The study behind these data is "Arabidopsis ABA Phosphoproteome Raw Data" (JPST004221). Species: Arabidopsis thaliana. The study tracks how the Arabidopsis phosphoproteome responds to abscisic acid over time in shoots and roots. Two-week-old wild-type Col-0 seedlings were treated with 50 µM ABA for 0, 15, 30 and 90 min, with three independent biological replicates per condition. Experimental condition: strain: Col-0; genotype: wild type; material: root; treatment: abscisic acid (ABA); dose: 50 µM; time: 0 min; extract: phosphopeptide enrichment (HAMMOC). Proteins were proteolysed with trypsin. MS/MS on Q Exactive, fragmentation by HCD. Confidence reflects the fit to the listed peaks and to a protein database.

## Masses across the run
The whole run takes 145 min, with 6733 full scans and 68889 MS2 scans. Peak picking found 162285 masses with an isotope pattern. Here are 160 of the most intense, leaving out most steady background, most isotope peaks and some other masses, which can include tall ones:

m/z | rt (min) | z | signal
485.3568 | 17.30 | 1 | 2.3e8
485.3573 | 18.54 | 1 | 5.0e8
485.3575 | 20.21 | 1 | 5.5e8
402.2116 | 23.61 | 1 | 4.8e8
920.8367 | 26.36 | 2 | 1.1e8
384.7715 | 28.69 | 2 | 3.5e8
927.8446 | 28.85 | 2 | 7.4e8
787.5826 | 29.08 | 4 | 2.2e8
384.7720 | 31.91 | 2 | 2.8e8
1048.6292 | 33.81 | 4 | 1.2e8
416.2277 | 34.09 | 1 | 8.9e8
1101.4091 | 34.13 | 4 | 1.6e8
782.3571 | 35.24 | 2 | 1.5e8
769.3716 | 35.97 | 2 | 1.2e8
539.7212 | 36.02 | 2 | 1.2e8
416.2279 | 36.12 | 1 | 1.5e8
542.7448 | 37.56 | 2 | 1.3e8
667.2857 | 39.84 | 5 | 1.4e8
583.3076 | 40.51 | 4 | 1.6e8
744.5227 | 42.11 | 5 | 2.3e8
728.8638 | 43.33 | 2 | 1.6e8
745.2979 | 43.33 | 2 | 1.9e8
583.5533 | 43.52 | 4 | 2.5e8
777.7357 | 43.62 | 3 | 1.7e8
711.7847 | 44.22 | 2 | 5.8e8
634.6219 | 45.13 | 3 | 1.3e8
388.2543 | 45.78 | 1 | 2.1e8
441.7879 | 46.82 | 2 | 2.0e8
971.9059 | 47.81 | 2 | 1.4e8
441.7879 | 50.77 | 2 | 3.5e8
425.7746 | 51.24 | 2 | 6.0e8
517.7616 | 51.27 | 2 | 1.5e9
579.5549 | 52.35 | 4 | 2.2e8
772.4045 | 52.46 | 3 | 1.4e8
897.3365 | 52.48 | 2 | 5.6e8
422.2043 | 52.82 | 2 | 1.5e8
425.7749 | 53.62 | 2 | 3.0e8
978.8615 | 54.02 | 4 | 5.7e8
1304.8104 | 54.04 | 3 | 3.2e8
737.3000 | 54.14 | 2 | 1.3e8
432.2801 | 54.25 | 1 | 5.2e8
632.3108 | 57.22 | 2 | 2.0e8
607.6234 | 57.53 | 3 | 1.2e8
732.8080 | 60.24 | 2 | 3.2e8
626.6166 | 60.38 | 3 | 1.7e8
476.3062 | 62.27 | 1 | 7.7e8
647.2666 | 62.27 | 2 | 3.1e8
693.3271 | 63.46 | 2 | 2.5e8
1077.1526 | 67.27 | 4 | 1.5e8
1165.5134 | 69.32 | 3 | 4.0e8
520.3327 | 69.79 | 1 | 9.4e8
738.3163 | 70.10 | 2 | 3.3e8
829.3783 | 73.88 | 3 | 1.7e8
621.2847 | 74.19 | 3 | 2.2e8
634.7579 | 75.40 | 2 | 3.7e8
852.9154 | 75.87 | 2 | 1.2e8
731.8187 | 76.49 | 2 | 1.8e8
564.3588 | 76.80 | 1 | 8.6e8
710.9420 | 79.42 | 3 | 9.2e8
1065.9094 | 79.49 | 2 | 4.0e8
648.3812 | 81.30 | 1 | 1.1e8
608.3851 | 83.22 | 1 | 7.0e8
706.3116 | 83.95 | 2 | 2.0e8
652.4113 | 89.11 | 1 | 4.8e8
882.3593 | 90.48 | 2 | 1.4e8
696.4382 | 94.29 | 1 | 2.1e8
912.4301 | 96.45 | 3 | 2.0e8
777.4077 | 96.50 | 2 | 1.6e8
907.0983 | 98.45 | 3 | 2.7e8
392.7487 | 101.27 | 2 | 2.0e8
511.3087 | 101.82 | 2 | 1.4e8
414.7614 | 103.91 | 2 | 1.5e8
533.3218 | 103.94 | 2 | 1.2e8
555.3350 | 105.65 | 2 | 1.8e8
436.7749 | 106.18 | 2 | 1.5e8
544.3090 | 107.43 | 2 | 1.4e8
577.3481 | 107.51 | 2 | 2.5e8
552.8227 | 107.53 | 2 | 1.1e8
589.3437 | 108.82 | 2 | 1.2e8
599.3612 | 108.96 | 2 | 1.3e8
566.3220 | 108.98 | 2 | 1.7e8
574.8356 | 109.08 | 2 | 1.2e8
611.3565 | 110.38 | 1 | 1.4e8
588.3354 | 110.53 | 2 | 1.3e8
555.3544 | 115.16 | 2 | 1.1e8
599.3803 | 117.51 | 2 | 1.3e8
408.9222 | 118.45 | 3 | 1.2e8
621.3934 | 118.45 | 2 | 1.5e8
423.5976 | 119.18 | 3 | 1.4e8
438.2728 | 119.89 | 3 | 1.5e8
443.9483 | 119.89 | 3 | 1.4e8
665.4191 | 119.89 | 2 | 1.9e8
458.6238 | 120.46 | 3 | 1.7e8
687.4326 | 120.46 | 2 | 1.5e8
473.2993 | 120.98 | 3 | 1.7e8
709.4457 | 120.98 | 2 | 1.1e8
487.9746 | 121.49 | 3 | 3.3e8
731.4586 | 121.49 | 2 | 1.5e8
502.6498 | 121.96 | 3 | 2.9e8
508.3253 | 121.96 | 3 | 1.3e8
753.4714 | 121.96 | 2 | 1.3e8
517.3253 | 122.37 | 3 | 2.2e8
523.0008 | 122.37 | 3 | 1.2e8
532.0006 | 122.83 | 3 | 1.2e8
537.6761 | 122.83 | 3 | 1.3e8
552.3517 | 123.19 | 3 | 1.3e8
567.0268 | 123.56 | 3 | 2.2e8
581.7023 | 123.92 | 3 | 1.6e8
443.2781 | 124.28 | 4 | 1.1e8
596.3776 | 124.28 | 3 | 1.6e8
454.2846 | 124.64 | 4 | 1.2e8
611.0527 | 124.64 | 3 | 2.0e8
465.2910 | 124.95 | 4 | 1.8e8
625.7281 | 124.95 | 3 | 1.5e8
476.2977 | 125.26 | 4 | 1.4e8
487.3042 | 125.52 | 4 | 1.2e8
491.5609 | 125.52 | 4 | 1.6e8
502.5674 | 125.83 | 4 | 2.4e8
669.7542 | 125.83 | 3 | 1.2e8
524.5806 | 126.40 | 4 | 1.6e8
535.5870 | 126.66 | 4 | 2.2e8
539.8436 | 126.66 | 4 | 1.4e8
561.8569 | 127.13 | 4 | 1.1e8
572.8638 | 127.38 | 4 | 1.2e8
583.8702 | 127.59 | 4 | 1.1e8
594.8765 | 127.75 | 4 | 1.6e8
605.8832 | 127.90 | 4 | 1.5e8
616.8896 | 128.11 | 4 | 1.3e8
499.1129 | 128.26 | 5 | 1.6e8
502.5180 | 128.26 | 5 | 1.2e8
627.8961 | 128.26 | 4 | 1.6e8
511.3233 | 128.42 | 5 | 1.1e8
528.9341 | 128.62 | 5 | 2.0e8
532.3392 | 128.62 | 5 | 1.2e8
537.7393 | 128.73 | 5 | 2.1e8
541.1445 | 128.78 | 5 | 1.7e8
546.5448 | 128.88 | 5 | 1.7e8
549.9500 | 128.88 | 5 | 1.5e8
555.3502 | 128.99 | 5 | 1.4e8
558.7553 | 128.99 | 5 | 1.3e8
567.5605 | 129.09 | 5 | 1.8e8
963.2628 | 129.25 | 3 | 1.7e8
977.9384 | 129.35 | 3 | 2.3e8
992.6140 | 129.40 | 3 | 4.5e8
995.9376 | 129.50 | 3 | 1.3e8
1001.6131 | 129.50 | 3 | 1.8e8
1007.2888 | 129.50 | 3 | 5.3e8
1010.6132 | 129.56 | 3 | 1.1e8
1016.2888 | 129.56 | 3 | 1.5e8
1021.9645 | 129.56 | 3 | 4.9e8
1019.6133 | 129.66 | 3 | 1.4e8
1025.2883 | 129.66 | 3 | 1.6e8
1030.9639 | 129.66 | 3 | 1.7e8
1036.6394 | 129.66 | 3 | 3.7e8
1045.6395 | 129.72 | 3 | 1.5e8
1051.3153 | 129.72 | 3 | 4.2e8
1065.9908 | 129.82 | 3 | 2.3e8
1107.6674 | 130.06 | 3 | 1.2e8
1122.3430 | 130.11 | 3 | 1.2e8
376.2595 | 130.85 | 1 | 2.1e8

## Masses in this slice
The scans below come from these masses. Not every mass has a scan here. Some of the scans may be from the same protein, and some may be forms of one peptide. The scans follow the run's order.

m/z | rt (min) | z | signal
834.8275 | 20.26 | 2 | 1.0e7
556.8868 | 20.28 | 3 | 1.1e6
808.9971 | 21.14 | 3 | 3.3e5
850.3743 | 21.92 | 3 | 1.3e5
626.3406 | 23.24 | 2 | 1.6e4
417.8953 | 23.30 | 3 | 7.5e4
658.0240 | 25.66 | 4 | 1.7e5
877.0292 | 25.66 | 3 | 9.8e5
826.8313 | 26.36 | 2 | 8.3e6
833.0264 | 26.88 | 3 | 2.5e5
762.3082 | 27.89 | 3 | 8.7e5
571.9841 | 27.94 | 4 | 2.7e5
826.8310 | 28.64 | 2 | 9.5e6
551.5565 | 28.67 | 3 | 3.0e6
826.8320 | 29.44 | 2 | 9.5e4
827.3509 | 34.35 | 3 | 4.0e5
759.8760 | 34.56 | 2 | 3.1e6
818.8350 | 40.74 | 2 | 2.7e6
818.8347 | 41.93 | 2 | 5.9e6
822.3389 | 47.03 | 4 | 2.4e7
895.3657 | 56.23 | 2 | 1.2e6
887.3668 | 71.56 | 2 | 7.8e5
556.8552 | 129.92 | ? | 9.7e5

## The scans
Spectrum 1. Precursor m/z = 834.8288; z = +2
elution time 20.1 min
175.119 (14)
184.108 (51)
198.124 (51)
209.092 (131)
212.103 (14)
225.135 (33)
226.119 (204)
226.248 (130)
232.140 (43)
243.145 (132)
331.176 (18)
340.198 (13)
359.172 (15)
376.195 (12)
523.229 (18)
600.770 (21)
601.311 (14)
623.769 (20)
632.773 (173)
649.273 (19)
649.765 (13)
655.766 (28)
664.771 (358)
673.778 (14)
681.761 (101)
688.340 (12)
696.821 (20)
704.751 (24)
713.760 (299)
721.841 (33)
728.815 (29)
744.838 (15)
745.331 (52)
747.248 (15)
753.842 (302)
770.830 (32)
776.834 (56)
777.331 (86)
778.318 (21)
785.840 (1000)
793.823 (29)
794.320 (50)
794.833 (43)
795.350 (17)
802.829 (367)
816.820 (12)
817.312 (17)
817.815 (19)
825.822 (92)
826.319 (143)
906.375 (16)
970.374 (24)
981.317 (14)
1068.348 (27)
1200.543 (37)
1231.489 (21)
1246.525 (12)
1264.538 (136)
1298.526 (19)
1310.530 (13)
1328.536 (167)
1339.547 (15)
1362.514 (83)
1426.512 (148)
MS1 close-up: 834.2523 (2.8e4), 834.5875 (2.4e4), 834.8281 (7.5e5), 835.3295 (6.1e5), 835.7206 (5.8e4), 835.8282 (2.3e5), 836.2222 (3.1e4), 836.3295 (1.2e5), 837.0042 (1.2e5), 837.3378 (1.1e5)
Peaks accounted for:
mz,ion
175.119,y1
232.140,y2
376.195,y4
523.229,y5
747.248,y7
981.317,y9
1068.348,y10
1426.512,y14
713.760,y14^2
243.145,b2
340.198,b3
601.311,b6
688.340,b7
649.273,y7-H3PO4
970.374,y10-H3PO4
1231.489,y13-H3PO4
1328.536,y14-H3PO4
1362.514,y14-CH4SO
664.771,y14-H3PO4^2
681.761,y14-CH4SO^2
704.751,y14-H2O^2
728.815,y15-H3PO4^2
225.135,b2-H2O
226.119,b2-NH3
1339.547,b14-H3PO4
785.840,precursor-H3PO4^2
802.829,precursor-CH4SO^2
825.822,precursor-H2O^2
826.319,precursor-NH3^2
212.103,int PGG
359.172,int PGGF
Best hit: NKPGGFSSM[Oxidation]GS[Phospho]M[Oxidation]GSGR (strong)

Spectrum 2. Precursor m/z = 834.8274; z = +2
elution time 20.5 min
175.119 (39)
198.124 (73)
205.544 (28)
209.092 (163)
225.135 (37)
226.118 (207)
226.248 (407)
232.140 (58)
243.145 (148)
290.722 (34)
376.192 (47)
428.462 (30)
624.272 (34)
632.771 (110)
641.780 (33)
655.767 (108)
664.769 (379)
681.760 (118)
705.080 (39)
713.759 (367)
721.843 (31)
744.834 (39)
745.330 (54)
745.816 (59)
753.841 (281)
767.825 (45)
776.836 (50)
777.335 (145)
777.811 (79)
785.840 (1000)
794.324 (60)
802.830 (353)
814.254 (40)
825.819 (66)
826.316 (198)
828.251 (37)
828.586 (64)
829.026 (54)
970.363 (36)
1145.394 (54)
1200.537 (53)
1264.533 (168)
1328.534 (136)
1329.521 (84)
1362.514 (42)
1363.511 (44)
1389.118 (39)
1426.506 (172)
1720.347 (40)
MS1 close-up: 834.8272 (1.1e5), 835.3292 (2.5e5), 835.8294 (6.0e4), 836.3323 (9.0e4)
Peaks accounted for:
mz,ion
175.119,y1
232.140,y2
376.192,y4
1426.506,y14
713.759,y14^2
777.811,y15^2
243.145,b2
970.363,y10-H3PO4
1328.534,y14-H3PO4
1362.514,y14-CH4SO
664.769,y14-H3PO4^2
681.760,y14-CH4SO^2
225.135,b2-H2O
226.118,b2-NH3
785.840,precursor-H3PO4^2
802.830,precursor-CH4SO^2
825.819,precursor-H2O^2
826.316,precursor-NH3^2
1363.511,y14-CH4SO isotope
Best hit: NKPGGFSSM[Oxidation]GS[Phospho]M[Oxidation]GSGR (very weak); alternatively NKPGGFSS[Phospho]M[Oxidation]GSM[Oxidation]GSGR (very weak); alternatively NKPGGFS[Phospho]SM[Oxidation]GSM[Oxidation]GSGR (very weak)
The fragments leave the site open.

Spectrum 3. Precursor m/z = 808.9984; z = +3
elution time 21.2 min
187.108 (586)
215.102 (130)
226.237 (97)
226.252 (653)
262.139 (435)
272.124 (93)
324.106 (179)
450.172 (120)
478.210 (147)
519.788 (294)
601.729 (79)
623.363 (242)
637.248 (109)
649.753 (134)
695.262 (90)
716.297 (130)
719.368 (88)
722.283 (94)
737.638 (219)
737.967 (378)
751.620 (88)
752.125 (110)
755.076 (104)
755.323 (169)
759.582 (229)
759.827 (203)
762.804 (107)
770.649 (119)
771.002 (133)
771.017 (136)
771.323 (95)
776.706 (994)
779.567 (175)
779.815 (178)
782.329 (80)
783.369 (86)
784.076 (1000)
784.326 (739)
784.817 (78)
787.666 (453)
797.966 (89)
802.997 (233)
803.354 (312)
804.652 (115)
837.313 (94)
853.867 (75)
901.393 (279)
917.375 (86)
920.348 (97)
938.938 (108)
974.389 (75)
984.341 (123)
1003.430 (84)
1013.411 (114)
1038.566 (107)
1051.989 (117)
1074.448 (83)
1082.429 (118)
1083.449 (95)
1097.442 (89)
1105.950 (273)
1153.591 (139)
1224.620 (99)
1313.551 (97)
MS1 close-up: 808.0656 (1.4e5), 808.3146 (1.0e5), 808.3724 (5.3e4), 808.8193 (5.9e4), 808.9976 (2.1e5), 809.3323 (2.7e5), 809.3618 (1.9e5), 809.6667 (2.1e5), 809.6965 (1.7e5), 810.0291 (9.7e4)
Peaks accounted for:
mz,ion
262.139,y2
478.210,y4
722.283,y6
837.313,y7
984.341,y8
649.753,y11^2
762.804,y13^2
1105.950,y19^2
737.638,y19^3
215.102,b2
272.124,b3
901.393,b8
1313.551,b12
974.389,b17^2
1082.429,b19^2
920.348,y8-CH4SO
1097.442,y19-NH3^2
755.323,b7-H2O
187.108,a2
787.666,precursor-CH4SO^3
802.997,precursor-H2O^3
737.967,y19^3 isotope
Best hit: DVGEDKEQPEADKM[Oxidation]DEDTDDK (very strong)

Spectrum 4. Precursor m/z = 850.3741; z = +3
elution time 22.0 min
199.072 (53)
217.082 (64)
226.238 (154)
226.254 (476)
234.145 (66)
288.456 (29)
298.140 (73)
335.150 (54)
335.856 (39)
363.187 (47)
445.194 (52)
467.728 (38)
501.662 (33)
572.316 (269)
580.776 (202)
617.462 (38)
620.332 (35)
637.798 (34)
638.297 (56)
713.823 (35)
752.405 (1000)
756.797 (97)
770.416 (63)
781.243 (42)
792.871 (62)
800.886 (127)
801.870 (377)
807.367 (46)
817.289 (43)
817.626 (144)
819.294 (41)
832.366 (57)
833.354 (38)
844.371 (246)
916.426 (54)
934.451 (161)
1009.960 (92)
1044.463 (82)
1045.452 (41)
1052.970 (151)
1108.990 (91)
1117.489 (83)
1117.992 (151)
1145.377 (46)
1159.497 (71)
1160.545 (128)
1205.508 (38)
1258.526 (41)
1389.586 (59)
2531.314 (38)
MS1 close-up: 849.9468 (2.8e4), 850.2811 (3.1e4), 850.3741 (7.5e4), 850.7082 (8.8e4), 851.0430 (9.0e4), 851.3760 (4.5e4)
Peaks accounted for:
mz,ion
234.145,y2
363.187,y3
620.332,y5
934.451,y8
467.728,y8^2
1160.545,y10
580.776,y10^2
637.798,y11^2
916.426,y16^2
1052.970,y19^2
1117.489,y20^2
807.367,y22^3
217.082,b2
445.194,b4
1389.586,b13
1044.463,y19-NH3^2
199.072,b2-H2O
298.140,b3-H2O
844.371,precursor-H2O^3
1117.992,y20^2 isotope
Best hit: ESVESADNKDAENPEGEQEKESK (strong)

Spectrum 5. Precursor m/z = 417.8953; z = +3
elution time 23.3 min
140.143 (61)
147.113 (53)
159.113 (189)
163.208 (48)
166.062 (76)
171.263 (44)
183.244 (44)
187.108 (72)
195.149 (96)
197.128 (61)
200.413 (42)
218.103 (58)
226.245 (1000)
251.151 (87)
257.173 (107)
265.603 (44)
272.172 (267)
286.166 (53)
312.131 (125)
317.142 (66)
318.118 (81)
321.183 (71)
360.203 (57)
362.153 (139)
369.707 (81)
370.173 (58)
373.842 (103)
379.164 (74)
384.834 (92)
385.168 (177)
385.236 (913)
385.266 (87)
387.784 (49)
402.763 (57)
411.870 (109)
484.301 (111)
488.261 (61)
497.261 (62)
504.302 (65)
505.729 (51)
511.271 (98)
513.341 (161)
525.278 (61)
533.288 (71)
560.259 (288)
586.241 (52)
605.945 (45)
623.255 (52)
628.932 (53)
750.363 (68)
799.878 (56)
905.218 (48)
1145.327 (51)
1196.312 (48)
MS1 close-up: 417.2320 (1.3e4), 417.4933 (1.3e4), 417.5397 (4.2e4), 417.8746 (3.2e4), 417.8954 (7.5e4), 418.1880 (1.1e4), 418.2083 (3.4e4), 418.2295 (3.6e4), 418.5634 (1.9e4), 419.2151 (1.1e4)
Peaks accounted for:
mz,ion
147.113,y1
159.113,y3^2
513.341,y5
257.173,y5^2
533.288,y9^2
187.108,b2
370.173,b6^2
484.301,y9-H3PO4^2
321.183,b6-H3PO4^2
369.707,b7-H3PO4^2
504.302,b10-H3PO4^2
385.236,precursor-H3PO4^3
Best hit: SVS[Phospho]KEKPVIGK (strong)

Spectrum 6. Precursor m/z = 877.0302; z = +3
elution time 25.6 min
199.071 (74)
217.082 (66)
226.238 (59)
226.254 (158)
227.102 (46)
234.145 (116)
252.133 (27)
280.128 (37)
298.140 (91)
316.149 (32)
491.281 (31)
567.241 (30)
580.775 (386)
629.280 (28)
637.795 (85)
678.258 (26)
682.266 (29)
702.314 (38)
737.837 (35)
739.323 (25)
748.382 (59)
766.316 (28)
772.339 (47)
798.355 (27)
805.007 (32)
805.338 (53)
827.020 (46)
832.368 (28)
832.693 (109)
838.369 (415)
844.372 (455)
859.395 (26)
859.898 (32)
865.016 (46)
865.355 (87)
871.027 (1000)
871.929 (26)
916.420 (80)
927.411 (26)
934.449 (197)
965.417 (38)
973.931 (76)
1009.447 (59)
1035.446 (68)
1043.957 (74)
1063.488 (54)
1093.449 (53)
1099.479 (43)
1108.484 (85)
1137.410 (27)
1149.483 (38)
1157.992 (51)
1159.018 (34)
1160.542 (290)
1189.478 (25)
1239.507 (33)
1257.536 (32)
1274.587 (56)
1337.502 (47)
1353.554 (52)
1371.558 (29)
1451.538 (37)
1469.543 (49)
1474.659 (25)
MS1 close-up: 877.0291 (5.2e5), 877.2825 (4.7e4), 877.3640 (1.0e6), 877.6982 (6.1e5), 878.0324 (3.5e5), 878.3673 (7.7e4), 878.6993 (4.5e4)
Against scan 4, this peptide measures about 79.97 Da heavier. Recurring here: scan 4's b2, y2, y8, y10, y10^2, y11^2 and y16^2. Moved by the same mass: scan 4's b13 to 1469.543.
Peaks accounted for:
mz,ion
234.145,y2
491.281,y4
748.382,y6
934.449,y8
1063.488,y9
1160.542,y10
580.775,y10^2
1274.587,y11
637.795,y11^2
702.314,y12^2
1474.659,y13
737.837,y13^2
859.395,y15^2
916.420,y16^2
973.931,y17^2
1009.447,y18^2
805.007,y21^3
217.082,b2
316.149,b3
678.258,b12^2
1469.543,b13
629.280,y11-NH3^2
965.417,y17-NH3^2
1043.957,y19-H3PO4^2
1108.484,y20-H3PO4^2
199.071,b2-H2O
298.140,b3-H2O
1137.410,b10-H2O
1257.536,b12-H3PO4
1337.502,b12-H2O
1371.558,b13-H3PO4
1451.538,b13-H2O
1149.483,b21-H3PO4^2
1189.478,b21-H2O^2
844.372,precursor-H3PO4^3
871.027,precursor-H2O^3
227.102,int PE
805.338,y21^3 isotope
859.898,y15^2 isotope
Best hit: ESVES[Phospho]ADNKDAENPEGEQEKESK (very strong)

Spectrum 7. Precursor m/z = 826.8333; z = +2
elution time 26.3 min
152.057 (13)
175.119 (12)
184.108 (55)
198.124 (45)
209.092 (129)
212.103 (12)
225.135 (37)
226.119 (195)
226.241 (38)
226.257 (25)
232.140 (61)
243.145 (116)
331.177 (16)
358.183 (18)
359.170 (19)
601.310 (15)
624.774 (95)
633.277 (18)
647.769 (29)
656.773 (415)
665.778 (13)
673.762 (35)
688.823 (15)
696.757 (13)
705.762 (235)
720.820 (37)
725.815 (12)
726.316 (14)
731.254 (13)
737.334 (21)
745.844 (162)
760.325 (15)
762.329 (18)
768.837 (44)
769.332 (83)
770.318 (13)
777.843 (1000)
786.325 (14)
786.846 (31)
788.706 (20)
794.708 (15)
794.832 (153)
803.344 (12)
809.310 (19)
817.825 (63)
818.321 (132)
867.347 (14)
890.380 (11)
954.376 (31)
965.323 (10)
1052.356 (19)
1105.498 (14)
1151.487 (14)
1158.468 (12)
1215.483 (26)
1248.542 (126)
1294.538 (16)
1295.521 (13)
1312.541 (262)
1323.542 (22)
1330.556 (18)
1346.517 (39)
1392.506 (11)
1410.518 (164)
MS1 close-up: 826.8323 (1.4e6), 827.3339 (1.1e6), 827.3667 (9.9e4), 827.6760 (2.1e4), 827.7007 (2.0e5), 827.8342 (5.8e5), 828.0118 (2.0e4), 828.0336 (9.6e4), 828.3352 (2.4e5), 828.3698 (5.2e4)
Compared with scan 1, the neutral mass is about 15.99 Da lighter. Recurring here: that scan's b2, b6, y1 and y2. Moved by the same mass, divided by the ion's charge: scan 1's y7 to 731.254, y9 to 965.323, y10 to 1052.356, y14 to 1410.518, y14^2 to 705.762.
Peaks accounted for:
mz,ion
175.119,y1
232.140,y2
731.254,y7
965.323,y9
1052.356,y10
1410.518,y14
705.762,y14^2
243.145,b2
601.310,b6
358.183,y4-H3PO4
633.277,y7-H3PO4
867.347,y9-H3PO4
954.376,y10-H3PO4
1158.468,y12-H3PO4
1215.483,y13-H3PO4
1312.541,y14-H3PO4
1346.517,y14-CH4SO
1392.506,y14-H2O
656.773,y14-H3PO4^2
673.762,y14-CH4SO^2
696.757,y14-H2O^2
720.820,y15-H3PO4^2
225.135,b2-H2O
226.119,b2-NH3
1323.542,b14-H3PO4
777.843,precursor-H3PO4^2
794.832,precursor-CH4SO^2
817.825,precursor-H2O^2
818.321,precursor-NH3^2
212.103,int PGG
359.170,int PGGF
Best hit: NKPGGFSSM[Oxidation]GSMGS[Phospho]GR (moderate); alternatively NKPGGFSSM[Oxidation]GS[Phospho]MGSGR (very weak)
The fragments leave the site open.

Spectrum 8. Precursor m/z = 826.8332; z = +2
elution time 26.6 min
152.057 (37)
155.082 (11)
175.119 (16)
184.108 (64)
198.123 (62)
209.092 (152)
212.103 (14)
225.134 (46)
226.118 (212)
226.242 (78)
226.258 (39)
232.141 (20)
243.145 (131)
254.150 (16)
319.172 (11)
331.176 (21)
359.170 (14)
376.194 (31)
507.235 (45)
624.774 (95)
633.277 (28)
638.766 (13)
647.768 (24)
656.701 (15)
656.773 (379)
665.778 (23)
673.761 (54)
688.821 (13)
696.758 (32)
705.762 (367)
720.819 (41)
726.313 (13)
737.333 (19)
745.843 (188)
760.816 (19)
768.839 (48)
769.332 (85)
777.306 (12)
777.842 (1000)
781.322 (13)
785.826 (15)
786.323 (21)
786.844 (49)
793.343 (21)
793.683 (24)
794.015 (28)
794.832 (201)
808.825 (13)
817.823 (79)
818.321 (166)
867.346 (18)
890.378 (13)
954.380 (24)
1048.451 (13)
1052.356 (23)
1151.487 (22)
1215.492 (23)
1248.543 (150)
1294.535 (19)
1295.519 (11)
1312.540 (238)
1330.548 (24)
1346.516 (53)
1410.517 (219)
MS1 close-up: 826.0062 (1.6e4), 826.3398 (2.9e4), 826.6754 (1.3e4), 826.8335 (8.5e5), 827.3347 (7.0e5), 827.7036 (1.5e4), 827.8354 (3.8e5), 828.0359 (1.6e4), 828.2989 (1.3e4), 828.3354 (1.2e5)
Relative to scan 1, this peptide measures about 15.99 Da lighter. The peaks in common include that scan's b2, y1, y2 and y4. Shifted by that mass, divided by the ion's charge: that scan's y5 to 507.235, y10 to 1052.356, y14 to 1410.517, y14^2 to 705.762.
Peaks accounted for:
mz,ion
175.119,y1
232.141,y2
319.172,y3
376.194,y4
507.235,y5
1052.356,y10
1410.517,y14
705.762,y14^2
243.145,b2
359.170,y4-NH3
633.277,y7-H3PO4
867.346,y9-H3PO4
954.380,y10-H3PO4
1215.492,y13-H3PO4
1312.540,y14-H3PO4
1346.516,y14-CH4SO
656.773,y14-H3PO4^2
673.761,y14-CH4SO^2
696.758,y14-H2O^2
720.819,y15-H3PO4^2
225.134,b2-H2O
226.118,b2-NH3
1048.451,b11-H3PO4
777.842,precursor-H3PO4^2
794.832,precursor-CH4SO^2
817.823,precursor-H2O^2
818.321,precursor-NH3^2
155.082,int PG
212.103,int PGG
Best hit: NKPGGFSSM[Oxidation]GS[Phospho]MGSGR (moderate); alternatively NKPGGFSS[Phospho]M[Oxidation]GSMGSGR (very weak); alternatively NKPGGFS[Phospho]SM[Oxidation]GSMGSGR (very weak)
The fragments leave the site open.

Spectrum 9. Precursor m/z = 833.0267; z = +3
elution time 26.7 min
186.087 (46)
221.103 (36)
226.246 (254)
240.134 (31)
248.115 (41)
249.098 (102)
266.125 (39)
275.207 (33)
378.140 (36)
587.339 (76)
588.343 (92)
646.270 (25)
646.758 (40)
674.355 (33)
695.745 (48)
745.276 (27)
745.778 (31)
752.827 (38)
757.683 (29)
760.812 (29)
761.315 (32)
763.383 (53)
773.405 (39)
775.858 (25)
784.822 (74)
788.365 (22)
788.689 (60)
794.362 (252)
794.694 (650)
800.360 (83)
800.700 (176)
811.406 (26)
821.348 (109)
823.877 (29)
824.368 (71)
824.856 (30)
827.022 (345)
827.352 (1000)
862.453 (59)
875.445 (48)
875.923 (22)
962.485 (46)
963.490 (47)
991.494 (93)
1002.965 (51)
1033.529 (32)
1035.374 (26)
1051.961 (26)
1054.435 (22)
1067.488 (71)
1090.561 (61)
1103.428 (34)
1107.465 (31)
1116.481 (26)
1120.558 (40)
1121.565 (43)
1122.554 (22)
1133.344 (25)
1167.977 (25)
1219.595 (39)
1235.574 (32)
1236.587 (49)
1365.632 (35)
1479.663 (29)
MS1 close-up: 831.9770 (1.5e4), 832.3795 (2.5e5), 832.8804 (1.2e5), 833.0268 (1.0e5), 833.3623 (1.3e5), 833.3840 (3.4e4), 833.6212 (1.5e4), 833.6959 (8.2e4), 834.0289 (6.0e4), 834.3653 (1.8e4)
Peaks accounted for:
mz,ion
275.207,y2
763.383,y6
862.453,y7
991.494,y8
1090.561,y9
1219.595,y10
674.355,y11^2
1051.961,y18^2
1116.481,y19^2
266.125,b2
1002.965,y18-H3PO4^2
1067.488,y19-H3PO4^2
1107.465,y19-H2O^2
248.115,b2-H2O
249.098,b2-NH3
378.140,b3-NH3
1133.344,b10-NH3
695.745,b12-NH3^2
745.276,b13-NH3^2
1103.428,b19-NH3^2
800.360,precursor-H3PO4^3
827.022,precursor-H2O^3
827.352,precursor-NH3^3
745.778,b13-NH3^2 isotope
800.700,precursor-H3PO4^3 isotope
Best hit: QHEGES[Phospho]ETGDKEVEVTEEEKK (moderate); alternatively QHEGESET[Phospho]GDKEVEVTEEEKK (very weak)
The fragments leave the site open.

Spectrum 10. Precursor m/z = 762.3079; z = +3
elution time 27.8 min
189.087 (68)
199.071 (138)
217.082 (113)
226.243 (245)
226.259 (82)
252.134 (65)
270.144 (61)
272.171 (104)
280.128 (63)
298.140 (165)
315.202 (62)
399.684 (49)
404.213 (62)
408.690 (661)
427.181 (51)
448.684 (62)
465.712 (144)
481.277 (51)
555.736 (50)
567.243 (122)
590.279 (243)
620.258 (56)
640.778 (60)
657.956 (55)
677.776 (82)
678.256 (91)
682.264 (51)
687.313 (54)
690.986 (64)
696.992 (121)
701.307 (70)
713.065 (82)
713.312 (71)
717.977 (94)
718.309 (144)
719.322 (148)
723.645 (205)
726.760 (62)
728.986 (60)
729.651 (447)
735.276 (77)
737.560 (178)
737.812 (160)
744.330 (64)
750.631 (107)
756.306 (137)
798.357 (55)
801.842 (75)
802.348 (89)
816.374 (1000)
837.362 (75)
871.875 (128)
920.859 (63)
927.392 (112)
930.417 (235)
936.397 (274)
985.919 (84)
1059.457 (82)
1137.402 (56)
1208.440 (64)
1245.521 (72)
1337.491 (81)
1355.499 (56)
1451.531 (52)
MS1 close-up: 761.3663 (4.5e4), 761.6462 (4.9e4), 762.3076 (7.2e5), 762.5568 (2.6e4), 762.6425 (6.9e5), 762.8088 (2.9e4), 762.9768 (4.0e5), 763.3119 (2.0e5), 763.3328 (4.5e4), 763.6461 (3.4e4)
Compared with scan 6, the neutral mass is about 344.17 Da lighter. The peaks in common include that scan's b2 and b12^2. Moved by the same mass, divided by the ion's charge: that scan's y6 to 404.213 (y3 here), y8 to 590.279 (y5 here), y9 to 719.322 (y6 here), y10 to 816.374 (y7 here), y10^2 to 408.690 (y7^2 here).
Peaks accounted for:
mz,ion
404.213,y3
590.279,y5
719.322,y6
816.374,y7
408.690,y7^2
930.417,y8
465.712,y8^2
1059.457,y9
1245.521,y11
687.313,y12^2
744.330,y13^2
801.842,y14^2
837.362,y15^2
920.859,y16^2
217.082,b2
1355.499,b12
678.256,b12^2
735.276,b13^2
701.307,y6-H2O
798.357,y7-H2O
399.684,y7-H2O^2
871.875,y16-H3PO4^2
936.397,y17-H3PO4^2
199.071,b2-H2O
298.140,b3-H2O
427.181,b4-H2O
1137.402,b10-H2O
1208.440,b11-H2O
1337.491,b12-H2O
1451.531,b13-H2O
726.760,b13-NH3^2
189.087,a2
729.651,precursor-H3PO4^3
756.306,precursor-H2O^3
802.348,y14^2 isotope
Best hit: ESVES[Phospho]ADNKDAENPEGEQEK (very strong)

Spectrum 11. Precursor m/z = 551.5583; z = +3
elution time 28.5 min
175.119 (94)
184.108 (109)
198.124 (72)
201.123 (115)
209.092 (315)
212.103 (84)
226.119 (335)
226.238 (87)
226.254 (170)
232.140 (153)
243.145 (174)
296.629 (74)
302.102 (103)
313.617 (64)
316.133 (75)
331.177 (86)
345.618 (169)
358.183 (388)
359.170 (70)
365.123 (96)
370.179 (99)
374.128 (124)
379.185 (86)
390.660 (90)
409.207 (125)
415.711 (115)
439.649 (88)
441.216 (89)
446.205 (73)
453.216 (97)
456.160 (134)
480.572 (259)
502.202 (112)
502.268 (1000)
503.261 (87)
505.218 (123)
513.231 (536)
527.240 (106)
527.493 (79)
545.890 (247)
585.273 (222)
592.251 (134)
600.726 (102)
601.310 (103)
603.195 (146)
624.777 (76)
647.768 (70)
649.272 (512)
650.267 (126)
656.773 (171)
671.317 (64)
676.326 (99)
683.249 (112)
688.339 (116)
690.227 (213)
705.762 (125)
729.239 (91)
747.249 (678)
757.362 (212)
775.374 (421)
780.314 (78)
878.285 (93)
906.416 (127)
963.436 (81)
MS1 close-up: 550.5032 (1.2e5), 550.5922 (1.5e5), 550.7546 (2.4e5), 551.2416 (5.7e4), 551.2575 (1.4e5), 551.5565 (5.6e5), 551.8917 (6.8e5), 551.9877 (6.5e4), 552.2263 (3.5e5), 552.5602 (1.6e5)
Compared with scan 1, this peptide measures about 15.99 Da lighter. The peaks in common include scan 1's b2, b6, b7, y1, y2 and y7. Moved by the same mass, divided by the ion's charge: that scan's y14^2 to 705.762.
Peaks accounted for:
mz,ion
175.119,y1
232.140,y2
456.160,y4
603.195,y5
302.102,y5^2
690.227,y6
345.618,y6^2
747.249,y7
374.128,y7^2
878.285,y8
439.649,y8^2
705.762,y14^2
243.145,b2
601.310,b6
688.339,b7
775.374,b8
906.416,b9
963.436,b10
358.183,y4-H3PO4
505.218,y5-H3PO4
592.251,y6-H3PO4
296.629,y6-H3PO4^2
313.617,y6-CH4SO^2
649.272,y7-H3PO4
683.249,y7-CH4SO
729.239,y7-H2O
365.123,y7-H2O^2
780.314,y8-H3PO4
390.660,y8-H3PO4^2
656.773,y14-H3PO4^2
226.119,b2-NH3
671.317,b7-NH3
757.362,b8-H2O
379.185,b8-H2O^2
212.103,int PGG
359.170,int PGGF
446.205,int PGGFS
Best hit: NKPGGFSSMGSM[Oxidation]GS[Phospho]GR (very strong)

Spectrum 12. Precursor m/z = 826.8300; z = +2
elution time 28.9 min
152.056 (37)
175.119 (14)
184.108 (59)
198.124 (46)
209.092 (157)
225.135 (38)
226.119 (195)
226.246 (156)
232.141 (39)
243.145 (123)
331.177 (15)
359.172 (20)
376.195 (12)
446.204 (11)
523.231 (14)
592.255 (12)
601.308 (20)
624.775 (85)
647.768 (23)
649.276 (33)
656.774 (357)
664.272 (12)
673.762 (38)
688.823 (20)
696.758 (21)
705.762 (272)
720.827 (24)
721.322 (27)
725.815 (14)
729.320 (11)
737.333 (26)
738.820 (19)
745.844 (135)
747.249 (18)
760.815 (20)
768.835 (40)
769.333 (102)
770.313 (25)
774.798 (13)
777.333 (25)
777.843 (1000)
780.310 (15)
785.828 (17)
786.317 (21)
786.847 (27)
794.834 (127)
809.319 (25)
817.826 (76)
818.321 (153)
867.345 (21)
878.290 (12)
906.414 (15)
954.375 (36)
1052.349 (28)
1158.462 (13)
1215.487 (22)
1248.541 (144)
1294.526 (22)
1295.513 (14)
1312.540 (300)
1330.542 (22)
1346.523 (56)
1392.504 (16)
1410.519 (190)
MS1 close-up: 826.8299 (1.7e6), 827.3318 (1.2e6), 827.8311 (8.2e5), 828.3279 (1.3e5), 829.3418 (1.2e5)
Same neutral mass as scan 11, at another charge and at about the same time. A modification may sit on another residue here, which would move the fragments between the two sites. Shared peaks include that scan's b2, b6, b9, y1, y2, y7, y8 and y14^2.
Peaks accounted for:
mz,ion
175.119,y1
232.141,y2
376.195,y4
523.231,y5
747.249,y7
878.290,y8
1052.349,y10
1410.519,y14
705.762,y14^2
243.145,b2
601.308,b6
906.414,b9
359.172,y4-NH3
592.255,y6-H3PO4
649.276,y7-H3PO4
780.310,y8-H3PO4
867.345,y9-H3PO4
954.375,y10-H3PO4
1158.462,y12-H3PO4
1215.487,y13-H3PO4
1312.540,y14-H3PO4
1346.523,y14-CH4SO
1392.504,y14-H2O
656.774,y14-H3PO4^2
673.762,y14-CH4SO^2
696.758,y14-H2O^2
720.827,y15-H3PO4^2
225.135,b2-H2O
226.119,b2-NH3
777.843,precursor-H3PO4^2
794.834,precursor-CH4SO^2
817.826,precursor-H2O^2
818.321,precursor-NH3^2
446.204,int PGGFS
721.322,y15-H3PO4^2 isotope
Best hit: NKPGGFSSMGS[Phospho]M[Oxidation]GSGR (very strong)

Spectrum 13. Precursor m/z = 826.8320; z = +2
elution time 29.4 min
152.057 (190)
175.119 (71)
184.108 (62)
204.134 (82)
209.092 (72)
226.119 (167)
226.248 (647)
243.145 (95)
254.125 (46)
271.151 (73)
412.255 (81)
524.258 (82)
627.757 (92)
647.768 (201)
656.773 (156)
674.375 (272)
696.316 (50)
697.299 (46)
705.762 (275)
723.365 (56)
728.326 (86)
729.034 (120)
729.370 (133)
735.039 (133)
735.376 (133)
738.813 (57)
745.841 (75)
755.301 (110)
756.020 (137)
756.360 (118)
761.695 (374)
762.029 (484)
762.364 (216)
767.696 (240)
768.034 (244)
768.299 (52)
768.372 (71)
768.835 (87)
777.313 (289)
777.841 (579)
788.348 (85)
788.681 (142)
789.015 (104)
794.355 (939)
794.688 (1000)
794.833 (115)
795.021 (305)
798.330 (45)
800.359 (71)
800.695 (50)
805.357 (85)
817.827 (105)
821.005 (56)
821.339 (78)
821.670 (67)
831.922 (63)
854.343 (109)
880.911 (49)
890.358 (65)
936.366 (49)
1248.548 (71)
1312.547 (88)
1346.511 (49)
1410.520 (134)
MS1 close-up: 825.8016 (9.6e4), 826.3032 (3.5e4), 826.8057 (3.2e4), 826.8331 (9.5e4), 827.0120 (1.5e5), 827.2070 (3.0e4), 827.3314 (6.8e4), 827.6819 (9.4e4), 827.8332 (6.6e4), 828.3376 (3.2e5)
Peaks accounted for:
mz,ion
175.119,y1
798.330,y8
1410.520,y14
705.762,y14^2
243.145,b2
1312.547,y14-H3PO4
656.773,y14-H3PO4^2
226.119,b2-NH3
777.841,precursor-H3PO4^2
794.833,precursor-CH4SO^2
817.827,precursor-H2O^2
Best hit: NKPGGFS[Phospho]SM[Oxidation]GSMGSGR (very weak); alternatively NKPGGFSS[Phospho]MGSM[Oxidation]GSGR (very weak); alternatively NKPGGFS[Phospho]SMGSM[Oxidation]GSGR (very weak)
The fragments leave the site open.

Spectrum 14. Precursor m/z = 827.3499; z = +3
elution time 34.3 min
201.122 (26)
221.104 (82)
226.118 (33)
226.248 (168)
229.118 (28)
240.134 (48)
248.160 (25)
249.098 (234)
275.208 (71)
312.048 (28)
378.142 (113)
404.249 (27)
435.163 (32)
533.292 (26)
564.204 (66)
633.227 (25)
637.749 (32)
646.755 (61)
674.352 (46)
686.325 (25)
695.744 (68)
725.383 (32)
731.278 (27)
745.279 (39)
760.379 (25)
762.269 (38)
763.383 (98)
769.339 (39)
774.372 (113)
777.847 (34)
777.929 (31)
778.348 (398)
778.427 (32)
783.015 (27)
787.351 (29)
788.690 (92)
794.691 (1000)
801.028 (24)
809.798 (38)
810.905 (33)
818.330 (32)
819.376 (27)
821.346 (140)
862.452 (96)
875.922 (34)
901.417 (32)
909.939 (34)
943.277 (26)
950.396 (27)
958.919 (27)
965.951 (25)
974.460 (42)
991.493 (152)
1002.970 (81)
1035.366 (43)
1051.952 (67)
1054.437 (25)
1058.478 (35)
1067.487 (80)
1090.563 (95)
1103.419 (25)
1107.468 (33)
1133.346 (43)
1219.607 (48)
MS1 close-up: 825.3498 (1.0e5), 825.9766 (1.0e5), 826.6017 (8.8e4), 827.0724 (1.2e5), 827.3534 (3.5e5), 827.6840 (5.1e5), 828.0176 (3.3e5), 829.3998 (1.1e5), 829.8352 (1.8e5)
Peaks accounted for:
mz,ion
275.208,y2
404.249,y3
533.292,y4
763.383,y6
862.452,y7
991.493,y8
1090.563,y9
1219.607,y10
674.352,y11^2
760.379,y13^2
810.905,y14^2
958.919,y16^2
1051.952,y18^2
249.098,b2
378.142,b3
435.163,b4
564.204,b5
1133.346,b10
695.744,b12^2
745.279,b13^2
809.798,b14^2
1103.419,b19^2
974.460,y8-NH3
909.939,y16-H3PO4^2
1002.970,y18-H3PO4^2
1067.487,y19-H3PO4^2
1107.468,y19-H2O^2
633.227,b6-H3PO4
762.269,b7-H3PO4
943.277,b8-H2O
1035.366,b10-H3PO4
646.755,b12-H3PO4^2
1054.437,b19-H3PO4^2
221.104,a2
794.691,precursor-H3PO4^3
821.346,precursor-H2O^3
201.122,int VT
229.118,int EV
Best hit: [Gln->pyro-Glu]-QHEGES[Phospho]ETGDKEVEVTEEEKK (very strong)

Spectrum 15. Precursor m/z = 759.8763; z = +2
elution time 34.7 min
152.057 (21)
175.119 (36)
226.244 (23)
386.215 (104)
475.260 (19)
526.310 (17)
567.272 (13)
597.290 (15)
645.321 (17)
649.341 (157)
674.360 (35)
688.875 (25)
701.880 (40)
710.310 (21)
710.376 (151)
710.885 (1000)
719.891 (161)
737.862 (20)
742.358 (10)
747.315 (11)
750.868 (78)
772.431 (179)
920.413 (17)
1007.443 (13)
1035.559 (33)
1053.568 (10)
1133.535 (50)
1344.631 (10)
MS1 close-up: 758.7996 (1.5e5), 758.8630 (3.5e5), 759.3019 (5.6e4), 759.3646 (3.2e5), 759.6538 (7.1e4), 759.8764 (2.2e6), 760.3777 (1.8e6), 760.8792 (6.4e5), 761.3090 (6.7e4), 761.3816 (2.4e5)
Peaks accounted for:
mz,ion
175.119,y1
475.260,y4
772.431,y7
1133.535,y10
567.272,y10^2
645.321,y11^2
386.215,b3
747.315,b6
1344.631,b12
1035.559,y10-H3PO4
649.341,b6-H3PO4
710.885,precursor-H3PO4^2
750.868,precursor-H2O^2
Best hit: TQRPPS[Phospho]PSLTAQR (strong)

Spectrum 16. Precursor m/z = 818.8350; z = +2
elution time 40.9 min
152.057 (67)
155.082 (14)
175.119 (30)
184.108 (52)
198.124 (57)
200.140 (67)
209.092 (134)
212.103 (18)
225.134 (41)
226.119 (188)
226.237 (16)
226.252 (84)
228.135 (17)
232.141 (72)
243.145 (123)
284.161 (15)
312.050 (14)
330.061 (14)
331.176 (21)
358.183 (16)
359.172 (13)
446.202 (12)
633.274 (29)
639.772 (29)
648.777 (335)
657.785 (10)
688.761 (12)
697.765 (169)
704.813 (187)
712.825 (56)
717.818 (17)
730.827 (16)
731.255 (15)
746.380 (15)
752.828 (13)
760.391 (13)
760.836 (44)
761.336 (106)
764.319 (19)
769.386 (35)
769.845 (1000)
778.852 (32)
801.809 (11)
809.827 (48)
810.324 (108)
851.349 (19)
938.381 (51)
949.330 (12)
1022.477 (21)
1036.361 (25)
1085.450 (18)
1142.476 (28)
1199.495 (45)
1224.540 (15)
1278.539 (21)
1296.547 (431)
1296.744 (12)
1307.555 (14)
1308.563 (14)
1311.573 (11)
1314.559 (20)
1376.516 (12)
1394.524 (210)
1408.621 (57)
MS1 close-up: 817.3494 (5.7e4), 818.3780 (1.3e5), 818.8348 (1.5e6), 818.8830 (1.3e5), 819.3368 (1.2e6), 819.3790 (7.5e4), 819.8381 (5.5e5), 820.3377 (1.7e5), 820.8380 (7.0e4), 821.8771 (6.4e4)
Compared with scan 12, this peptide measures about 15.99 Da lighter. The peaks in common include that scan's b2, y1 and y2. Moved by the same mass, divided by the ion's charge: that scan's y7 to 731.255, y10 to 1036.361, y14 to 1394.524, y14^2 to 697.765.
Peaks accounted for:
mz,ion
175.119,y1
232.141,y2
731.255,y7
949.330,y9
1036.361,y10
1394.524,y14
697.765,y14^2
243.145,b2
358.183,y4-H3PO4
633.274,y7-H3PO4
764.319,y8-H3PO4
851.349,y9-H3PO4
938.381,y10-H3PO4
1085.450,y11-H3PO4
1142.476,y12-H3PO4
1199.495,y13-H3PO4
1296.547,y14-H3PO4
1376.516,y14-H2O
648.777,y14-H3PO4^2
688.761,y14-H2O^2
712.825,y15-H3PO4^2
225.134,b2-H2O
226.119,b2-NH3
1307.555,b14-H3PO4
769.845,precursor-H3PO4^2
809.827,precursor-H2O^2
810.324,precursor-NH3^2
155.082,int PG
212.103,int PGG
359.172,int PGGF
446.202,int PGGFS
1308.563,b14-H3PO4 isotope
Best hit: NKPGGFSSMGSMGS[Phospho]GR (moderate); alternatively NKPGGFSSMGS[Phospho]MGSGR (very weak)
The fragments leave the site open.

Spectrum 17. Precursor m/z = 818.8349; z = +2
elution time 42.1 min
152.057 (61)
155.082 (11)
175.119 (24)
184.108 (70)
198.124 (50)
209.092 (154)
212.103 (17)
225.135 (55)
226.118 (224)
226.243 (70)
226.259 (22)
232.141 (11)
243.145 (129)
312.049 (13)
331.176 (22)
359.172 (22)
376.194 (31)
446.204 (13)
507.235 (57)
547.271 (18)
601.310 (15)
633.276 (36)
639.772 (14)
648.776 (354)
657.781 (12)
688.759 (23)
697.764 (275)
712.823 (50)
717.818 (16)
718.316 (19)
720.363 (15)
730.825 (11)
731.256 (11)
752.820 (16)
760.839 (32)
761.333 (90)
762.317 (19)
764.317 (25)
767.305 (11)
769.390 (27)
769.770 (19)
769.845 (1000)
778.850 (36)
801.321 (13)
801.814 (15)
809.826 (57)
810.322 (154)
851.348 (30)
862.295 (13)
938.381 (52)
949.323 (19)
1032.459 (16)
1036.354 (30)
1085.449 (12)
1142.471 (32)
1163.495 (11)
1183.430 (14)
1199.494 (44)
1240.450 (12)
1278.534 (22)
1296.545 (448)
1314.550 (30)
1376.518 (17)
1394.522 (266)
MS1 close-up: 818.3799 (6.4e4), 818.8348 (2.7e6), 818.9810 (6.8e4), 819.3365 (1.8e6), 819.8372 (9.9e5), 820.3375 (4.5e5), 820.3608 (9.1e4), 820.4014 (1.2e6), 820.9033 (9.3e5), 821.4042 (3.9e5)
Compared with scan 12, this peptide measures about 15.99 Da lighter. Shared peaks include that scan's b2, b6, y1, y2 and y4. Moved by the same mass: scan 12's y5 to 507.235, y7 to 731.256, y8 to 862.295, y10 to 1036.354, y14 to 1394.522.
Peaks accounted for:
mz,ion
175.119,y1
232.141,y2
376.194,y4
507.235,y5
731.256,y7
862.295,y8
949.323,y9
1036.354,y10
1183.430,y11
1240.450,y12
1394.522,y14
697.764,y14^2
243.145,b2
601.310,b6
359.172,y4-NH3
633.276,y7-H3PO4
764.317,y8-H3PO4
851.348,y9-H3PO4
938.381,y10-H3PO4
1085.449,y11-H3PO4
1142.471,y12-H3PO4
1199.494,y13-H3PO4
1296.545,y14-H3PO4
1376.518,y14-H2O
648.776,y14-H3PO4^2
688.759,y14-H2O^2
712.823,y15-H3PO4^2
225.135,b2-H2O
226.118,b2-NH3
1032.459,b11-H3PO4
1163.495,b12-H3PO4
769.845,precursor-H3PO4^2
809.826,precursor-H2O^2
810.322,precursor-NH3^2
155.082,int PG
212.103,int PGG
446.204,int PGGFS
Best hit: NKPGGFSSMGS[Phospho]MGSGR (very strong)

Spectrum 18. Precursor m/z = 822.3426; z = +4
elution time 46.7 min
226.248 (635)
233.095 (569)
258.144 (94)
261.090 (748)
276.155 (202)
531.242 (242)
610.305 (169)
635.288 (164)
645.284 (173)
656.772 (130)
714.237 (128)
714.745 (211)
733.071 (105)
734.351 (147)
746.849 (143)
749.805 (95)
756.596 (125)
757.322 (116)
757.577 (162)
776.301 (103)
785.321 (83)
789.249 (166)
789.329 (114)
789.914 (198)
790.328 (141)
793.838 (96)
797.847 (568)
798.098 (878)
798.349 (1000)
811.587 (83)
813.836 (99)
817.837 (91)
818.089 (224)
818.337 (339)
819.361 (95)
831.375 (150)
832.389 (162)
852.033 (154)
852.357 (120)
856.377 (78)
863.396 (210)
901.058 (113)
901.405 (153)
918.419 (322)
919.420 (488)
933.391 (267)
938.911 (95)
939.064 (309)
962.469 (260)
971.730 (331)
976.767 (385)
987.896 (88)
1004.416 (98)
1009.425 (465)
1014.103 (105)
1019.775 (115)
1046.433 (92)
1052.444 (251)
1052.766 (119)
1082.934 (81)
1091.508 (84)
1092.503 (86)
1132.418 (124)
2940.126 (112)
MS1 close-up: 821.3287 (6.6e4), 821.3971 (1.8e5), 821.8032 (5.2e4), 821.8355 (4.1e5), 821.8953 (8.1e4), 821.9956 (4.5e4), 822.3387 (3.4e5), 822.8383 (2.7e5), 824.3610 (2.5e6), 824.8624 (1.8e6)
Peaks accounted for:
mz,ion
276.155,y2
635.288,y5
734.351,y6
863.396,y7
962.469,y8
1091.508,y9
610.305,y10^2
746.849,y13^2
987.896,y17^2
1052.444,y18^2
790.328,y20^3
852.033,y22^3
933.391,y24^3
971.730,y25^3
1009.425,y26^3
757.322,y26^4
261.090,b2
1046.433,b9
656.772,b11^2
749.805,b13^2
1004.416,b26^3
258.144,y2-H2O
938.911,y17-H3PO4^2
233.095,a2
797.847,precursor-H3PO4^4
817.837,precursor-H2O^4
818.089,precursor-NH3^4
757.577,y26^4 isotope
798.098,precursor-H3PO4^4 isotope
798.349,precursor-H3PO4^4 2nd isotope
818.337,precursor-NH3^4 isotope
1092.503,y9 isotope
Best hit: MEIDDEGKQHEGES[Phospho]ETGDKEVEVTEEEK (strong)

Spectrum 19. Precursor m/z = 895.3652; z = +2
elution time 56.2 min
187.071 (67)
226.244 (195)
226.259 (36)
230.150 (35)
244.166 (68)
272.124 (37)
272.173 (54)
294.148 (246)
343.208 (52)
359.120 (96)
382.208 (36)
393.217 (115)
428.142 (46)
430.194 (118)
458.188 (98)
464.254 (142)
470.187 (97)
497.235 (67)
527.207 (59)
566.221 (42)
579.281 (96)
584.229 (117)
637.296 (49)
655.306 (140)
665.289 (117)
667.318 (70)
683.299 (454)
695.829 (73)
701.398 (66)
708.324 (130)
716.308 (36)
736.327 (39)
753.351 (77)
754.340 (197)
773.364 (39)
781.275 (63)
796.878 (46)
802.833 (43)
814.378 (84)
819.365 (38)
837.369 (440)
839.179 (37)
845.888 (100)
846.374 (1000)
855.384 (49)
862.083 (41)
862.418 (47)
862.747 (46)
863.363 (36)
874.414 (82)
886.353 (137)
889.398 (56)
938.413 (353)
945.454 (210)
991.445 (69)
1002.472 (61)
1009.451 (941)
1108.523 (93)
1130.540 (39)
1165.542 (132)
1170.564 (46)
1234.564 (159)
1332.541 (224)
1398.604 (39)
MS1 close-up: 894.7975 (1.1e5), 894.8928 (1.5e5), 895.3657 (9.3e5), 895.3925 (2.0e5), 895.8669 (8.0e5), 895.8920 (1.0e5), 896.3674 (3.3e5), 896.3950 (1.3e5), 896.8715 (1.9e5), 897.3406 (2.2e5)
Peaks accounted for:
mz,ion
294.148,y2
393.217,y3
464.254,y4
579.281,y5
708.324,y6
837.369,y7
938.413,y8
1009.451,y9
1108.523,y10
1165.542,y11
1332.541,y12
716.308,y13^2
187.071,b2
359.120,b4
458.188,b5
781.275,b8
230.150,y2-CH4SO
773.364,y7-CH4SO
874.414,y8-CH4SO
945.454,y9-CH4SO
991.445,y9-H2O
1234.564,y12-H3PO4
667.318,y13-H3PO4^2
695.829,y14-H3PO4^2
527.207,b6-H3PO4
584.229,b7-H3PO4
683.299,b8-H3PO4
754.340,b9-H3PO4
855.384,b10-H3PO4
1398.604,b15-H3PO4
430.194,a5
846.374,precursor-H3PO4^2
863.363,precursor-CH4SO^2
886.353,precursor-H2O^2
272.124,int DGV
Best hit: ADDGVS[Phospho]GVATEEDAVM[Oxidation]K (very strong)

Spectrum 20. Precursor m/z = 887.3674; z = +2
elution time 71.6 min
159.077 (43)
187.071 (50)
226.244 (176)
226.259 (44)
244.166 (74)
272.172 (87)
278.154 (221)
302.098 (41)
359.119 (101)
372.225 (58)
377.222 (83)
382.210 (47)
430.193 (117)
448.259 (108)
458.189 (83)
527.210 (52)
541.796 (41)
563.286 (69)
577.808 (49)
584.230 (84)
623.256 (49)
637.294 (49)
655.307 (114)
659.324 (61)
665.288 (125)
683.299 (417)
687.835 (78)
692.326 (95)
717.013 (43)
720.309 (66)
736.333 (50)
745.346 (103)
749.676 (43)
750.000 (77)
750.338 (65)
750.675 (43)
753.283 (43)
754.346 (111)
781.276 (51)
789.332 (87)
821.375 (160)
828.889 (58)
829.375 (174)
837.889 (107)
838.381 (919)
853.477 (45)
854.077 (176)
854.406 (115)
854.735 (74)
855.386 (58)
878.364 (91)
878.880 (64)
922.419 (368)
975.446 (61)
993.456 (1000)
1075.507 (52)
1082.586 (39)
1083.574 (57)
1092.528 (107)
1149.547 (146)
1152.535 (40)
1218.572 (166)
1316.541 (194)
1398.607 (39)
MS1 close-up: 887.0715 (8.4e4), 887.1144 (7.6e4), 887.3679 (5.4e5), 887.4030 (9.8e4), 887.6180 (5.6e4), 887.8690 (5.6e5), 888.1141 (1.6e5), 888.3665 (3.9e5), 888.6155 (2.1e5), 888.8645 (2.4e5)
Against scan 19, this peptide measures about 16.00 Da lighter. Shared peaks include that scan's b2, b4, b5 and b8. Moved by the same mass: scan 19's y2 to 278.154, y3 to 377.222, y4 to 448.259, y5 to 563.286, y6 to 692.326.
Peaks accounted for:
mz,ion
278.154,y2
377.222,y3
448.259,y4
563.286,y5
692.326,y6
821.375,y7
922.419,y8
993.456,y9
1092.528,y10
1149.547,y11
1316.541,y12
187.071,b2
302.098,b3
359.119,b4
458.189,b5
781.276,b8
975.446,y9-H2O
1075.507,y10-NH3
1218.572,y12-H3PO4
659.324,y13-H3PO4^2
687.835,y14-H3PO4^2
745.346,y15-H3PO4^2
527.210,b6-H3PO4
584.230,b7-H3PO4
683.299,b8-H3PO4
855.386,b10-H3PO4
1398.607,b15-H3PO4
159.077,a2
430.193,a5
753.283,a8
838.381,precursor-H3PO4^2
878.364,precursor-H2O^2
Best hit: ADDGVS[Phospho]GVATEEDAVMK (very strong)

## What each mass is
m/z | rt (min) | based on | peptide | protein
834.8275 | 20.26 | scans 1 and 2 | NKPGGFSSM[Oxidation]GS[Phospho]M[Oxidation]GSGR | At5g05010
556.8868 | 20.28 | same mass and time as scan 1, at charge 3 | NKPGGFSSM[Oxidation]GS[Phospho]M[Oxidation]GSGR | At5g05010
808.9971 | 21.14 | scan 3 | DVGEDKEQPEADKM[Oxidation]DEDTDDK | DEK4
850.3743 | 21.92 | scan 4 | ESVESADNKDAENPEGEQEKESK | DEK4
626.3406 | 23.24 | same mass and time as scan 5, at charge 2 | SVS[Phospho]KEKPVIGK | DEK4
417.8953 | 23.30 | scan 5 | SVS[Phospho]KEKPVIGK | DEK4
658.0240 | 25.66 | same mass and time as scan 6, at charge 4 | ESVES[Phospho]ADNKDAENPEGEQEKESK | DEK4
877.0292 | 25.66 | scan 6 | ESVES[Phospho]ADNKDAENPEGEQEKESK | DEK4
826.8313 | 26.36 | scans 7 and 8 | NKPGGFSSM[Oxidation]GS[Phospho]MGSGR (site uncertain) | At5g05010
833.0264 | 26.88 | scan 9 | QHEGES[Phospho]ETGDKEVEVTEEEKK (site uncertain) | DEK4
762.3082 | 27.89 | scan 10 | ESVES[Phospho]ADNKDAENPEGEQEK | DEK4
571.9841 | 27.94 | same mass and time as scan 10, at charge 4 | ESVES[Phospho]ADNKDAENPEGEQEK | DEK4
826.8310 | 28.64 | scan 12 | NKPGGFSSMGS[Phospho]M[Oxidation]GSGR | At5g05010
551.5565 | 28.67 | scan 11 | NKPGGFSSMGSM[Oxidation]GS[Phospho]GR | At5g05010
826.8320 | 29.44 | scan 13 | NKPGGFS[Phospho]SM[Oxidation]GSMGSGR (site uncertain) | At5g05010
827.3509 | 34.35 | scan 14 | [Gln->pyro-Glu]-QHEGES[Phospho]ETGDKEVEVTEEEKK | DEK4
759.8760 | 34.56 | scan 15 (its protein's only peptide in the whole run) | TQRPPS[Phospho]PSLTAQR | PUX13 (rests on one peptide)
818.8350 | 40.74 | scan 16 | NKPGGFSSMGSMGS[Phospho]GR (site uncertain) | At5g05010
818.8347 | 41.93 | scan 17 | NKPGGFSSMGS[Phospho]MGSGR | At5g05010
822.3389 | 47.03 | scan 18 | MEIDDEGKQHEGES[Phospho]ETGDKEVEVTEEEK | DEK4
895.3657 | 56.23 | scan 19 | ADDGVS[Phospho]GVATEEDAVM[Oxidation]K | DEK4
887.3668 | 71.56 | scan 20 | ADDGVS[Phospho]GVATEEDAVMK | DEK4
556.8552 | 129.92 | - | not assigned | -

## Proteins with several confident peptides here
- Scans 3, 4, 5, 6, 9, 10, 14, 18, 19 and 20: 7 peptides of DEK domain-containing chromatin-associated protein 4 (DEK4, F4K4Y5). These scans cover residues 55-104, 108-147 and 664-674 of its 778 residues.